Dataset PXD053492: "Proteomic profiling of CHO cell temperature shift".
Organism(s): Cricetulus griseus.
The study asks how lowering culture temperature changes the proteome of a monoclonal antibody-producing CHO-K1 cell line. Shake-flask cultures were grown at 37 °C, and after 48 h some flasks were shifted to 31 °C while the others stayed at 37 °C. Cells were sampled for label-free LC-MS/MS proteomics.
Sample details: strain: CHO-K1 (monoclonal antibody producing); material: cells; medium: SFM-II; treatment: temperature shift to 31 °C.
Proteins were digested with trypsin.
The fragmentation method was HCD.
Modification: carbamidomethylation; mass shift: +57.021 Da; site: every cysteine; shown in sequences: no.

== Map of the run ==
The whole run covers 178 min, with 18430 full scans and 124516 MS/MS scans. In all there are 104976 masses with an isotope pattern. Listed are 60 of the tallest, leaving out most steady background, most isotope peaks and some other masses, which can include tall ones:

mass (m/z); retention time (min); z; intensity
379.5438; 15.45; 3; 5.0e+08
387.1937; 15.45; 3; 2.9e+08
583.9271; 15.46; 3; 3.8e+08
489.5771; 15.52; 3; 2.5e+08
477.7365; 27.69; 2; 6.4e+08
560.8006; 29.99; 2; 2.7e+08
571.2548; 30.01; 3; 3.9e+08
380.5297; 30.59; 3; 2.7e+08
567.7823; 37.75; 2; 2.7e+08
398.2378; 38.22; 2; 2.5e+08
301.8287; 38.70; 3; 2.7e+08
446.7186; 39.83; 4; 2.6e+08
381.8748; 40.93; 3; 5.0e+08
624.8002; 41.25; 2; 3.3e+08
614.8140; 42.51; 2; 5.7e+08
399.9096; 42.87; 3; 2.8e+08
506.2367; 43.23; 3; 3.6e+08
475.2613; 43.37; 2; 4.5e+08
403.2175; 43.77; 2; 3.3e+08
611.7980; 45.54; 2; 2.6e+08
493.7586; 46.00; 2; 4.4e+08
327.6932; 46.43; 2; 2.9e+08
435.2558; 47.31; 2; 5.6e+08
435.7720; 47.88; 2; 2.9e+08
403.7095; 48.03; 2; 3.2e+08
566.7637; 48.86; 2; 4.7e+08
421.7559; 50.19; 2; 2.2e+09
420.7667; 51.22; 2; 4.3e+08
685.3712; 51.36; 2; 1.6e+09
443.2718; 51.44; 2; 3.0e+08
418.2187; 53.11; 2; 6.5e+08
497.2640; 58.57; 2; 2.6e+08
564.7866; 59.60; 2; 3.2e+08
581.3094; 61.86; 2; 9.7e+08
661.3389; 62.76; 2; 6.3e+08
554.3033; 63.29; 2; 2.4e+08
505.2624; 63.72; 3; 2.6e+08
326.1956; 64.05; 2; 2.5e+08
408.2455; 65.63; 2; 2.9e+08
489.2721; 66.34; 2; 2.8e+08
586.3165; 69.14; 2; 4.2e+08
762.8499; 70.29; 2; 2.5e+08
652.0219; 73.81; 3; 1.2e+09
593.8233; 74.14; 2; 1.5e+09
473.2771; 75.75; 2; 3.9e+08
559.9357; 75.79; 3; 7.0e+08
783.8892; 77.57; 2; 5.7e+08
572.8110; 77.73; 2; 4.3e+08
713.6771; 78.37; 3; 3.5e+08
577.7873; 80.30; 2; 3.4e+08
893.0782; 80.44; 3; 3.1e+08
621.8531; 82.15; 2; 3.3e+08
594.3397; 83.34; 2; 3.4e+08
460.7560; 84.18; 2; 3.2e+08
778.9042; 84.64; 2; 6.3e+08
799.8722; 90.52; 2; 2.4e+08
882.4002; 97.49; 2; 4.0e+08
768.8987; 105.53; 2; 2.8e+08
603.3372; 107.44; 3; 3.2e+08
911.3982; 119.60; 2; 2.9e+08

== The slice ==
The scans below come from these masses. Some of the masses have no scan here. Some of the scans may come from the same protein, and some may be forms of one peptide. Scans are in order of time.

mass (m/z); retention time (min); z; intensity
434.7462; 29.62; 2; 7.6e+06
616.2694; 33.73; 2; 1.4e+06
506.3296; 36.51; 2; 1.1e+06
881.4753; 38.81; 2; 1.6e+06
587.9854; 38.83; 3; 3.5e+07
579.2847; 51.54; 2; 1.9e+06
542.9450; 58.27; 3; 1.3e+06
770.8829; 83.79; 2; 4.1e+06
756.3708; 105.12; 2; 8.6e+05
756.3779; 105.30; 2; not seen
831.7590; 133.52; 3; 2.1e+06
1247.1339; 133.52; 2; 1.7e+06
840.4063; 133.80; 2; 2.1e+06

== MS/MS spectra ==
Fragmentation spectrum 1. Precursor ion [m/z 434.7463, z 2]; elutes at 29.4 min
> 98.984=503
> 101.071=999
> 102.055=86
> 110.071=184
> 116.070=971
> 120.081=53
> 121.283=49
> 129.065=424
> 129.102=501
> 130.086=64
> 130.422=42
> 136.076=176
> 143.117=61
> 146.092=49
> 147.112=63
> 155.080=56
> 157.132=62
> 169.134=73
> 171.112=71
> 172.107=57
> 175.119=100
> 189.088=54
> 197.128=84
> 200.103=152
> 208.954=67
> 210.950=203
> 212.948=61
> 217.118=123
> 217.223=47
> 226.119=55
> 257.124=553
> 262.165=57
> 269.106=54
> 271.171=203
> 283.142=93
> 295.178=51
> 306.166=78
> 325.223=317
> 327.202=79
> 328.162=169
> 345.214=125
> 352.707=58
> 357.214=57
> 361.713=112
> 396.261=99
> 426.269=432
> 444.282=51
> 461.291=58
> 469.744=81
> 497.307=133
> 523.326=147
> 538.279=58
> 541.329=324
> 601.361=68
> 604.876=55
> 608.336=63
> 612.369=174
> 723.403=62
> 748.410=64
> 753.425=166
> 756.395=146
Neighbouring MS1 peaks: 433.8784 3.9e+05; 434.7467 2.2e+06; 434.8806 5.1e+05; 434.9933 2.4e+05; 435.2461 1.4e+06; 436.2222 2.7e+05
ID: GAQAPVKTP [99%]
From: Large ribosomal subunit protein eL29 (H671_4g12093, A0A061I857)
Matched peaks: 101.071 [a2], 116.070 [y1], 129.065 [b2], 169.134 [internal PV-CO], 172.107 [internal AQ-CO], 197.128 [internal PV], 200.103 [internal AQ], 217.118 [y2], 257.124 [b3], 262.165 [y5-H2O²⁺], 271.171 [y5²⁺], 325.223 [internal PVK], 327.202 [y3-H2O], 328.162 [b4], 345.214 [y3], 361.713 [y7-H2O²⁺], 396.261 [internal APVK], 426.269 [y4-H2O], 444.282 [y4], 523.326 [y5-H2O], 541.329 [y5], 612.369 [y6], 723.403 [y7-NH3], 753.425 [b8]

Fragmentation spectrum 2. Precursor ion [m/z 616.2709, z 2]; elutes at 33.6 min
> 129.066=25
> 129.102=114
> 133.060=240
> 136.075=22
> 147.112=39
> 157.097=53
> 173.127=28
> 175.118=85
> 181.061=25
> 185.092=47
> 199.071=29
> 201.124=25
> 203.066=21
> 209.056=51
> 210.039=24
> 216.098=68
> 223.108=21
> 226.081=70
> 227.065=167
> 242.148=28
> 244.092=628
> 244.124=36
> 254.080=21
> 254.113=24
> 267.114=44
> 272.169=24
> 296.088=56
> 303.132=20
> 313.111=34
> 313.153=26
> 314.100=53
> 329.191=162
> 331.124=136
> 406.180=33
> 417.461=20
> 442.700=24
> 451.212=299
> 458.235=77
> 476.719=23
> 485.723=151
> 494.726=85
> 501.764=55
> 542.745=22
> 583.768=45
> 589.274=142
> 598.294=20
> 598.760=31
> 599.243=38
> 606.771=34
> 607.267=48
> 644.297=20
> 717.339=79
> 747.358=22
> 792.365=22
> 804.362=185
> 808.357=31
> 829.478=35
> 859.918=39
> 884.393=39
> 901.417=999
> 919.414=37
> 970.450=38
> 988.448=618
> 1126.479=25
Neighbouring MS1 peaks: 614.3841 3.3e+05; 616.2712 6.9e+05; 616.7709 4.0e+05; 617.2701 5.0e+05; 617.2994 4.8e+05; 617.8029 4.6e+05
ID: DQSPSQMEGPR [99%]
From: Heme oxygenase (Hmox1, G3IAI6)
Matched peaks: 157.097 [internal SP-CO], 175.118 [y1], 185.092 [internal SP], 216.098 [a2], 226.081 [b2-H2O], 227.065 [b2-NH3], 244.092 [b2], 272.169 [y2], 303.132 [a3], 313.111 [b3-H2O], 314.100 [b3-NH3], 329.191 [y3], 331.124 [b3], 442.700 [y8-NH3²⁺], 451.212 [y8²⁺], 458.235 [y4], 485.723 [y9-H2O²⁺], 494.726 [y9²⁺], 589.274 [y5], 607.267 [prec-H2O²⁺], 804.362 [y7], 884.393 [y8-NH3], 901.417 [y8], 988.448 [y9]

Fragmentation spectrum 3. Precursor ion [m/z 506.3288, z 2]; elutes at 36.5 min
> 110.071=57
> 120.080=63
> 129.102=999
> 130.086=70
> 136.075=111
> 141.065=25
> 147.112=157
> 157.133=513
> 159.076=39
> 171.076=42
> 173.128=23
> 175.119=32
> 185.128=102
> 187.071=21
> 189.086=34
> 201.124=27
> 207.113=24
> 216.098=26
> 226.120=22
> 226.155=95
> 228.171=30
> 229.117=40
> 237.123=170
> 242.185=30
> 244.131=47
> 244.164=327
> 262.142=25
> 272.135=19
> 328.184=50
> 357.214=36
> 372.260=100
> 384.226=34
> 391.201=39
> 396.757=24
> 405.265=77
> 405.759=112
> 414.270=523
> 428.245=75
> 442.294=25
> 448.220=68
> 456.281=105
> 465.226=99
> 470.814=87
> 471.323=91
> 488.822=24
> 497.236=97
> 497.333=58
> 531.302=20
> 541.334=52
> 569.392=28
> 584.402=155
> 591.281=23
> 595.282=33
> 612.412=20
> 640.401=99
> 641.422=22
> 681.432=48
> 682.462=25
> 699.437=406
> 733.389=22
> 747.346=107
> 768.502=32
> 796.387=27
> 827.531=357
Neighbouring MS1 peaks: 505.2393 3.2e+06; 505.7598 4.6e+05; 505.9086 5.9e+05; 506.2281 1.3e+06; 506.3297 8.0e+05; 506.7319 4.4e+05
ID: AIKDLVKPK [50%]; else AIKDIVKPK [50%]
These differ only by I and L, which have the same mass.
From: Large ribosomal subunit protein eL29 (H671_4g12093, A0A061I857)
Matched peaks for the leading candidate: 129.102 [y1-H2O], 130.086 [y1-NH3], 147.112 [y1], 157.133 [a2], 185.128 [b2], 201.124 [internal DL-CO], 226.155 [y2-H2O], 228.171 [internal VK], 229.117 [internal DL], 242.185 [internal IK], 244.131 [internal KD], 244.164 [y2], 328.184 [internal DLV], 357.214 [internal IKD], 372.260 [y3], 405.265 [y7-H2O²⁺], 405.759 [y7-NH3²⁺], 414.270 [y7²⁺], 428.245 [b4], 456.281 [internal KDLV], 470.814 [y8²⁺], 471.323 [y4], 541.334 [b5], 640.401 [b6], 681.432 [y6-H2O], 699.437 [y6], 768.502 [b7], 827.531 [y7]

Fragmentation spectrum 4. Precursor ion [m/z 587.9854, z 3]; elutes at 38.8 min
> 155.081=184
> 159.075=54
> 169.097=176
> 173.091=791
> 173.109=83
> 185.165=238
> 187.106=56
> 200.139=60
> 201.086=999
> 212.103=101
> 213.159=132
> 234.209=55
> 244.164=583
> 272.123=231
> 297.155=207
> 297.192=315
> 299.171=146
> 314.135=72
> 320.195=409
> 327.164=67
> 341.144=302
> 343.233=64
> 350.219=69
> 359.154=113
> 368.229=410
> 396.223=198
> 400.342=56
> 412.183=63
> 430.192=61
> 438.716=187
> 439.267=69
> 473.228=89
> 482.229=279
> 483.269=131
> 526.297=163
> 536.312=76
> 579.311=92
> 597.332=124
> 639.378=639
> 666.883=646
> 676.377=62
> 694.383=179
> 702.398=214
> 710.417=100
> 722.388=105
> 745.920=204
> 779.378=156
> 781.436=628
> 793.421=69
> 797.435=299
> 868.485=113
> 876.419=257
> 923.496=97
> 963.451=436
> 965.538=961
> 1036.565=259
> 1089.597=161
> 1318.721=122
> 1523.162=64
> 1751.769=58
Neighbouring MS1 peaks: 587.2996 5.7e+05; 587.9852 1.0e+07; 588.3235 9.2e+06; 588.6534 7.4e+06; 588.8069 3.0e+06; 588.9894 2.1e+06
ID: AEASAPAKAPASAPAQVPK [99%]
From: Large ribosomal subunit protein eL29 (H671_4g12093, A0A061I857)
Matched peaks: 159.075 [internal AS], 169.097 [internal AP], 173.091 [a2], 200.139 [internal AK], 201.086 [b2], 244.164 [y2], 272.123 [b3], 297.155 [internal PAQ], 297.192 [internal PAK], 299.171 [internal AQV], 320.195 [y6²⁺], 327.164 [internal ASAP], 341.144 [b4-H2O], 343.233 [y3], 359.154 [b4], 368.229 [internal APAK], 396.223 [internal PAQV], 412.183 [b5-H2O], 430.192 [b5], 483.269 [y10²⁺], 639.378 [y6], 666.883 [y14²⁺], 702.398 [y15²⁺], 710.417 [y7], 745.920 [y16²⁺], 781.436 [y17²⁺], 868.485 [y9], 965.538 [y10], 1036.565 [y11]

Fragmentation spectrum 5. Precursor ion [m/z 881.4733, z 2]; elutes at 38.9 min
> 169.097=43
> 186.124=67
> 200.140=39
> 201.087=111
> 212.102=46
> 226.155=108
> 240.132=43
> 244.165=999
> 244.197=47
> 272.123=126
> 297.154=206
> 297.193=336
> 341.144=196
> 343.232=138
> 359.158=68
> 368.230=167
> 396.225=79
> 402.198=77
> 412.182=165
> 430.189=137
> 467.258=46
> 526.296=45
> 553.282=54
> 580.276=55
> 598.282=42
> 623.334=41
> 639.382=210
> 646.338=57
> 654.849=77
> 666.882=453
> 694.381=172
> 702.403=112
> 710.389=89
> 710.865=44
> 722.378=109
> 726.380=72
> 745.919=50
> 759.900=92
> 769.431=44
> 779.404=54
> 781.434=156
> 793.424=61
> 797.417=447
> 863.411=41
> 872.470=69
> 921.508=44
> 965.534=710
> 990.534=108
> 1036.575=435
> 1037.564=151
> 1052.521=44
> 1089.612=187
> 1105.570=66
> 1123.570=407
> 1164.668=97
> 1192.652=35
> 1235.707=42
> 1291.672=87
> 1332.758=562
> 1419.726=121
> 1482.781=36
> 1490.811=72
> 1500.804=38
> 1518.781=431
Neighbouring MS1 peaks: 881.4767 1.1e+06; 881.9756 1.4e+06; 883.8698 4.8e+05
The same neutral mass as scan 4, in a different charge state and at about the same time. Shared peaks include that scan's y3, y6, y10, y11, y14²⁺, y15²⁺, y16²⁺ and y17²⁺.
ID: AEASAPAKAPASAPAQVPK [99%]
From: Large ribosomal subunit protein eL29 (H671_4g12093, A0A061I857)
Matched peaks: 169.097 [internal AP], 200.140 [internal AK], 201.087 [b2], 226.155 [y2-H2O], 240.132 [internal APA], 244.165 [y2], 272.123 [b3], 297.154 [internal PAQ], 297.193 [internal PAK], 341.144 [b4-H2O], 343.232 [y3], 359.158 [b4], 368.230 [internal APAK], 396.225 [internal PAQV], 402.198 [a5], 412.182 [b5-H2O], 430.189 [b5], 553.282 [b13-H2O²⁺], 580.276 [b7-H2O], 598.282 [b7], 639.382 [y6], 646.338 [b15²⁺], 666.882 [y14²⁺], 702.403 [y15²⁺], 726.380 [b8], 745.919 [y16²⁺], 759.900 [b17²⁺], 779.404 [b9-H2O], 781.434 [y17²⁺], 797.417 [b9], 872.470 [prec-H2O²⁺], 965.534 [y10], 1036.575 [y11], 1052.521 [b12], 1105.570 [b13-H2O], 1123.570 [b13], 1164.668 [y12], 1235.707 [y13], 1291.672 [b15], 1332.758 [y14], 1419.726 [b16], 1490.811 [y16], 1518.781 [b17]

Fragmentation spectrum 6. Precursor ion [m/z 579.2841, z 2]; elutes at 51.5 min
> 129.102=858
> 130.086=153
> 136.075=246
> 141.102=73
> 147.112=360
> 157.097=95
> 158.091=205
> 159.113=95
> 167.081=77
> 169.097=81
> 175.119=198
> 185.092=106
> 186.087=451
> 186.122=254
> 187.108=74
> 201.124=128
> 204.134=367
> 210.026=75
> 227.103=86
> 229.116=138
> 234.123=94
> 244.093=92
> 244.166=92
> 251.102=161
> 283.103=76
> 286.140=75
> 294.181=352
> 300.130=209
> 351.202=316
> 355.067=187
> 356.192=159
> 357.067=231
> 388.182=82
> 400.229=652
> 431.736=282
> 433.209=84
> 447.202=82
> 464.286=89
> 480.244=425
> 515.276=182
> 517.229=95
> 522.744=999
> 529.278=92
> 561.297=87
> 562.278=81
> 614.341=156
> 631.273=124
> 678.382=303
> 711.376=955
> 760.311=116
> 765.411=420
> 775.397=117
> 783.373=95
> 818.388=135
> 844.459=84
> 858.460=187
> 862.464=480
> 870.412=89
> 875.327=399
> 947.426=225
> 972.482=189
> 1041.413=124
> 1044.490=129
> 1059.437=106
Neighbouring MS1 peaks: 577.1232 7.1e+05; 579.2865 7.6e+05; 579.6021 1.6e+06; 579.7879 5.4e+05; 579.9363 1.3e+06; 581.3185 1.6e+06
ID: IPEDLDEAAGK [99%]
From: Protein dopey-2 (I79_015758, G3HXN0)
Matched peaks: 129.102 [y1-H2O], 130.086 [y1-NH3], 147.112 [y1], 187.108 [y2-NH3], 204.134 [y2], 522.744 [y10²⁺], 818.388 [y8], 947.426 [y9], 1044.490 [y10]
Likely co-fragmented peptide: GKSDENEDPSVVGEFK, 3+, precursor 579.60. Ions: 186.122 [b2], 294.181 [y2], 388.182 [b4], 480.244 [y4], 678.382 [y6], 760.311 [b7], 765.411 [y7], 862.464 [y8]

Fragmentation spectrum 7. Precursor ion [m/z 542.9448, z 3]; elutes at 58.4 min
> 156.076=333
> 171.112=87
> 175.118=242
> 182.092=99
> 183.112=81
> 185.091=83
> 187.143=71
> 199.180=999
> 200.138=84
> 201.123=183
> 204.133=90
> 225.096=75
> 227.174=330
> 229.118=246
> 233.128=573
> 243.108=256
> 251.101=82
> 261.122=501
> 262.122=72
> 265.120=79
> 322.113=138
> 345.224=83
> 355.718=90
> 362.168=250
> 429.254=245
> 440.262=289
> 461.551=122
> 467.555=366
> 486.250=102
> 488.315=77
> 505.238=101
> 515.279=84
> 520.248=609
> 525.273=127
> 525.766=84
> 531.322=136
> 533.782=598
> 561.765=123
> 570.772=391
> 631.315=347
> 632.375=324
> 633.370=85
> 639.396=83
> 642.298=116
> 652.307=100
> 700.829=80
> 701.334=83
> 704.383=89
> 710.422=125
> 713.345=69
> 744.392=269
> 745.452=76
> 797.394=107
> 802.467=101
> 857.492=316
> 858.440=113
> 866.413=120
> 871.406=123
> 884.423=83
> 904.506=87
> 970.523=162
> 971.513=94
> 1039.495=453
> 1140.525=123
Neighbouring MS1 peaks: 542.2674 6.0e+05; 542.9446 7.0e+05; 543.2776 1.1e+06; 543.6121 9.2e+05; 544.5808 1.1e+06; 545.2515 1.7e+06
ID: IIPYTPATQHYVSH [99%]
From: Heme oxygenase (Hmox1, G3IAI6)
Matched peaks: 156.076 [y1], 199.180 [a2], 225.096 [y2-H2O], 227.174 [b2], 243.108 [y2], 362.168 [internal PYT], 467.555 [y12³⁺], 505.238 [y4], 520.248 [y9²⁺], 561.765 [y10-H2O²⁺], 570.772 [y10²⁺], 642.298 [y5], 652.307 [y11²⁺], 700.829 [y12²⁺], 701.334 [y12²⁺+i], 871.406 [y7], 1039.495 [y9], 1140.525 [y10]

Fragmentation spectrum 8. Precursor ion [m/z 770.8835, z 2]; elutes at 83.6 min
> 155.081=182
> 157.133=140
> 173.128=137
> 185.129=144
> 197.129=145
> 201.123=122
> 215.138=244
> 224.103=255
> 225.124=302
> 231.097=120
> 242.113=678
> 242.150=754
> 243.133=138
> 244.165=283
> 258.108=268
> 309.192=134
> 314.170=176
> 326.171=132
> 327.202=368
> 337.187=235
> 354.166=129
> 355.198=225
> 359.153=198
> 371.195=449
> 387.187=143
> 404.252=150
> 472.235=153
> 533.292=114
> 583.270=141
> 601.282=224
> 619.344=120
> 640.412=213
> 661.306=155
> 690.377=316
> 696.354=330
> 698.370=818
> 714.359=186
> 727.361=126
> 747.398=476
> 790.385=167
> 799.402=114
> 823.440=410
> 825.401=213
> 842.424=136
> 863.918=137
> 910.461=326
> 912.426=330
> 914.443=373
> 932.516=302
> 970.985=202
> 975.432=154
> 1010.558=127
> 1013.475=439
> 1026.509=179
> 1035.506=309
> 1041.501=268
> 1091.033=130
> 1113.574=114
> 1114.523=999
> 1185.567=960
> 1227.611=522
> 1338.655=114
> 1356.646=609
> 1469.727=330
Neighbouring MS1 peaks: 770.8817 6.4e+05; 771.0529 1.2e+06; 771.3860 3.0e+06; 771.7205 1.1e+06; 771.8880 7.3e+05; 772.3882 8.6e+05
ID: ISADLMYPTSISSR [90%]; else PGSLPLNAEACWPK isolated at M+1 [5%]
Different peptides fit this precursor.
From: Protein dopey-2 (I79_015758, G3HXN0)
Matched peaks for the leading candidate: 173.128 [a2], 201.123 [b2], 244.165 [a3], 387.187 [b4], 747.398 [y7], 910.461 [y8], 1041.501 [y9]
Likely co-fragmented peptide: IQEITEQLEITTSEYEKEK, 3+, precursor 771.05. Ions: 242.150 [b2], 404.252 [y3], 533.292 [y4], 696.354 [y5], 825.401 [y6], 842.424 [b7], 912.426 [y7], 1013.475 [y8], 1114.523 [y9], 1227.611 [y10], 1356.646 [y11], 1469.727 [y12]

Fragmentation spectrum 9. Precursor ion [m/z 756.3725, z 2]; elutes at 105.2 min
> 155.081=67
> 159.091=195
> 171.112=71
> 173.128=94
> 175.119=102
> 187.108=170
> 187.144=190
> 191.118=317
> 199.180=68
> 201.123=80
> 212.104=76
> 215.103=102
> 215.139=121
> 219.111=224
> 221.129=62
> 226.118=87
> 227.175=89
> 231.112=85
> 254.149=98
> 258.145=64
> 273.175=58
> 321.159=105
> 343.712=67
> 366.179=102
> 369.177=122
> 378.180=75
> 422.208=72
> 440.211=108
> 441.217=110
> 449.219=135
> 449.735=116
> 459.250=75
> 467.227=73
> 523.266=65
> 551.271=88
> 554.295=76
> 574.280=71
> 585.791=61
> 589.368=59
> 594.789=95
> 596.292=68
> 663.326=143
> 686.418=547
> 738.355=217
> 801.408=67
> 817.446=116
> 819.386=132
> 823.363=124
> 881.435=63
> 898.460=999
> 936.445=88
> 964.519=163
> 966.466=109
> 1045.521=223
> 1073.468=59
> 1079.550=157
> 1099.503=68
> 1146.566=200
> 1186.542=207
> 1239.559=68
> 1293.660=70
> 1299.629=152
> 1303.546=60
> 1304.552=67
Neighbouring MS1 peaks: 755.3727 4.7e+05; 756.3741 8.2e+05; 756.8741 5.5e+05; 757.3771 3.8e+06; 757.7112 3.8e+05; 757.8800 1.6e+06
ID: AFFTFPNIDNPTK [99%]
From: Heme oxygenase (Hmox1, G3IAI6)
Matched peaks: 191.118 [a2], 219.111 [b2], 366.179 [b3], 440.211 [internal PNID], 441.217 [y8-NH3²⁺], 449.219 [b4-H2O], 449.735 [y8²⁺], 459.250 [y4], 467.227 [b4], 523.266 [y9²⁺], 574.280 [y5], 596.292 [b5-H2O], 801.408 [y7], 881.435 [y8-NH3], 898.460 [y8], 1045.521 [y9], 1146.566 [y10], 1293.660 [y11]

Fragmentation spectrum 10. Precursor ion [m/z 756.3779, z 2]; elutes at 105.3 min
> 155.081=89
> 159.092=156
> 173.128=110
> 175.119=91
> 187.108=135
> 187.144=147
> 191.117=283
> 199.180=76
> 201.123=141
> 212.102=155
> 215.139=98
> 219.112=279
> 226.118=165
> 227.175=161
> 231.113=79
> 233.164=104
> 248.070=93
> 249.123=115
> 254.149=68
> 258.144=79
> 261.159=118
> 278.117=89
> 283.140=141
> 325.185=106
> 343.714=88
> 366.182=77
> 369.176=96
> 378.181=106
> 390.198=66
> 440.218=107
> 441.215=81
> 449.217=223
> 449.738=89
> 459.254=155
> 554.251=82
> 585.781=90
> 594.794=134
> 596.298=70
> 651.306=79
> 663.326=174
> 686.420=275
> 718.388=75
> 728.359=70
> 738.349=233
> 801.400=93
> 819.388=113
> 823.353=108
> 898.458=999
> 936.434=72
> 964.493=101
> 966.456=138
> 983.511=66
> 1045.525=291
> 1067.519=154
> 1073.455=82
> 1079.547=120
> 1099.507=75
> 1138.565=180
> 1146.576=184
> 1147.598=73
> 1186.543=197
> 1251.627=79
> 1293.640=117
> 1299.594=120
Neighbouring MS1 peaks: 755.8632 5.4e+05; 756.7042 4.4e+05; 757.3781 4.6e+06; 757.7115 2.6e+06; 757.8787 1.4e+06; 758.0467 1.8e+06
Same precursor as scan 9 and at about the same time. Recurring here: scan 9's b3, y4, y7, y8, y8²⁺, y9, y10 and y11.
ID: AFFTFPNIDNPTK [99%]
From: Heme oxygenase (Hmox1, G3IAI6)
Matched peaks: 191.117 [a2], 219.112 [b2], 325.185 [internal PNI], 366.182 [b3], 441.215 [y8-NH3²⁺], 449.217 [b4-H2O], 449.738 [y8²⁺], 459.254 [y4], 554.251 [internal PNIDN], 651.306 [internal PNIDNP], 801.400 [y7], 898.458 [y8], 1045.525 [y9], 1146.576 [y10], 1293.640 [y11]

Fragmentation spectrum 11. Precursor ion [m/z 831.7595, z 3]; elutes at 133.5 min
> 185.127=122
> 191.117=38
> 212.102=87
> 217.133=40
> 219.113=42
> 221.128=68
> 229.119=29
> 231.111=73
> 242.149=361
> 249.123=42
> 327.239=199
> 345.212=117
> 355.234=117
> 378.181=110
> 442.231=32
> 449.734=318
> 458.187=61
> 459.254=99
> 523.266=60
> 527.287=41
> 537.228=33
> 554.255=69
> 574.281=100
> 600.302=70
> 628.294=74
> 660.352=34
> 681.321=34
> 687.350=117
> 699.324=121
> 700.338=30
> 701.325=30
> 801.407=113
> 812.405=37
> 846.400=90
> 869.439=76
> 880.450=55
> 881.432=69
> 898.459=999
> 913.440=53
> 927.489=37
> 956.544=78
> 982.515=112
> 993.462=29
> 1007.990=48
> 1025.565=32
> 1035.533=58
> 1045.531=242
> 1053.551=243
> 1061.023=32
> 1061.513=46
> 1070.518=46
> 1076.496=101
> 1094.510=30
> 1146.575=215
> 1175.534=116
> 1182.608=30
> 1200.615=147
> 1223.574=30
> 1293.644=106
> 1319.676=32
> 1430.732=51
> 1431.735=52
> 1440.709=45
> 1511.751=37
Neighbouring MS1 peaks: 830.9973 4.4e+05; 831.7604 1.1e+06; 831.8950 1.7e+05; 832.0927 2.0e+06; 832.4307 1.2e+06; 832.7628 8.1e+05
Compared with scan 10, this peptide measures about 981.52 Da heavier. Shared peaks include scan 10's y4, y7, y8, y8²⁺, y9, y10 and y11. Shifted by that mass: scan 10's b2 to 1200.615 (b13 here).
ID: ALGLPSSGEGLAFFTFPNIDNPTK [99%]
From: Heme oxygenase (Hmox1, G3IAI6)
Matched peaks: 185.127 [b2], 191.117 [internal AF-CO], 212.102 [internal PN], 219.113 [internal AF], 221.128 [y4-H2O²⁺], 229.119 [internal ID], 231.111 [internal FT-H2O], 242.149 [b3], 249.123 [internal FT], 327.239 [a4], 345.212 [y3], 355.234 [b4], 442.231 [y4-NH3], 449.734 [y8²⁺], 458.187 [internal PSSGE], 459.254 [y4], 523.266 [y9²⁺], 554.255 [internal PNIDN], 574.281 [y5], 801.407 [y7], 812.405 [b9], 869.439 [b10], 880.450 [y8-H2O], 881.432 [y8-NH3], 898.459 [y8], 982.515 [b11], 1025.565 [a12], 1035.533 [b12-H2O], 1045.531 [y9], 1053.551 [b12], 1061.023 [y20-H2O²⁺], 1061.513 [y20-NH3²⁺], 1146.575 [y10], 1182.608 [b13-H2O], 1200.615 [b13], 1293.644 [y11], 1430.732 [b15-H2O], 1431.735 [b15-H2O+i], 1440.709 [y12], 1511.751 [y13]

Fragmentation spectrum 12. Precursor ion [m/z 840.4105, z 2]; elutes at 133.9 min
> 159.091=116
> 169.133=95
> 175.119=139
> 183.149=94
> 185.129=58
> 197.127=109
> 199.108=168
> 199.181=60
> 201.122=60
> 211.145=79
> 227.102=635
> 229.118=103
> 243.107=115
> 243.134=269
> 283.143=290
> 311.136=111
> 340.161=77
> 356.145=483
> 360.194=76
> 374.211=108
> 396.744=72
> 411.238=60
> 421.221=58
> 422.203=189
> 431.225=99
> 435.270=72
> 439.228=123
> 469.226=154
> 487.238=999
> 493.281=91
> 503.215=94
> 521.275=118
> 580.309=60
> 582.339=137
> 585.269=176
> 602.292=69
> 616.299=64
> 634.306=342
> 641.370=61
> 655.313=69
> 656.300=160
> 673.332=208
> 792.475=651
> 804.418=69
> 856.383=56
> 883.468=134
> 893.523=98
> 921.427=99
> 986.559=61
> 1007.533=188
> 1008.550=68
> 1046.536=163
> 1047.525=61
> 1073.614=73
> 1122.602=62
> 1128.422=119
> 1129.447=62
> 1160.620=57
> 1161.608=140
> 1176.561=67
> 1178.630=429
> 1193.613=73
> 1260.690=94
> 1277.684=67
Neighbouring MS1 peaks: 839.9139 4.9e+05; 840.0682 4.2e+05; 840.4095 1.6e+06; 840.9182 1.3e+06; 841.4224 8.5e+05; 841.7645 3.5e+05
ID: QNPVYAPLYFPEEL [99%]
From: Heme oxygenase (Hmox1, G3IAI6)
Matched peaks: 243.107 [b2], 243.134 [y2-H2O], 340.161 [b3], 356.145 [internal PEE], 360.194 [internal PVY], 421.221 [b4-H2O], 422.203 [b4-NH3], 431.225 [internal PVYA], 439.228 [b4], 469.226 [y4-H2O], 487.238 [y4], 503.215 [internal FPEE], 521.275 [internal PLYF], 585.269 [b5-NH3], 602.292 [b5], 616.299 [y5-H2O], 634.306 [y5], 655.313 [b6-H2O], 656.300 [b6-NH3], 673.332 [b6], 883.468 [b8], 1046.536 [b9], 1176.561 [b10-NH3], 1193.613 [b10]

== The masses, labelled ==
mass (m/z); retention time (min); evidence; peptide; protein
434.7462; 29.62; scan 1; GAQAPVKTP; Large ribosomal subunit protein eL29 (A0A061I857)
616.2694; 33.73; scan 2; DQSPSQMEGPR; Hmox1
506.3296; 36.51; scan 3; AIKDLVKPK (I or L uncertain); Large ribosomal subunit protein eL29 (A0A061I857)
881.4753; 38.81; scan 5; AEASAPAKAPASAPAQVPK; Large ribosomal subunit protein eL29 (A0A061I857)
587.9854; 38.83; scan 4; AEASAPAKAPASAPAQVPK; Large ribosomal subunit protein eL29 (A0A061I857)
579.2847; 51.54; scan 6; IPEDLDEAAGK; Protein dopey-2 (G3HXN0)
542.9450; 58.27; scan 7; IIPYTPATQHYVSH; Hmox1
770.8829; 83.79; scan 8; ISADLMYPTSISSR; Protein dopey-2 (G3HXN0)
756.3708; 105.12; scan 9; AFFTFPNIDNPTK; Hmox1
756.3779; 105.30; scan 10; AFFTFPNIDNPTK; Hmox1
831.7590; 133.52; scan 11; ALGLPSSGEGLAFFTFPNIDNPTK; Hmox1
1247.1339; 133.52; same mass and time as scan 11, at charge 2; ALGLPSSGEGLAFFTFPNIDNPTK; Hmox1
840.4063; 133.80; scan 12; QNPVYAPLYFPEEL; Hmox1

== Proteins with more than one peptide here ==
- Scans 1, 3, 4 and 5: 3 peptides of Large ribosomal subunit protein eL29 (H671_4g12093, A0A061I857). These scans cover residues 515-523 and 573-600 of its 600 residues.
- Scans 2, 7, 9, 10, 11 and 12: 5 peptides of Heme oxygenase (Hmox1, G3IAI6). These scans cover residues 71-84, 105-118, 155-178 and 228-238 of its 290 residues.
- Scans 6 and 8: 2 peptides of Protein dopey-2 (I79_015758, G3HXN0). These scans cover residues 2165-2175 and 2429-2442 of its 2882 residues.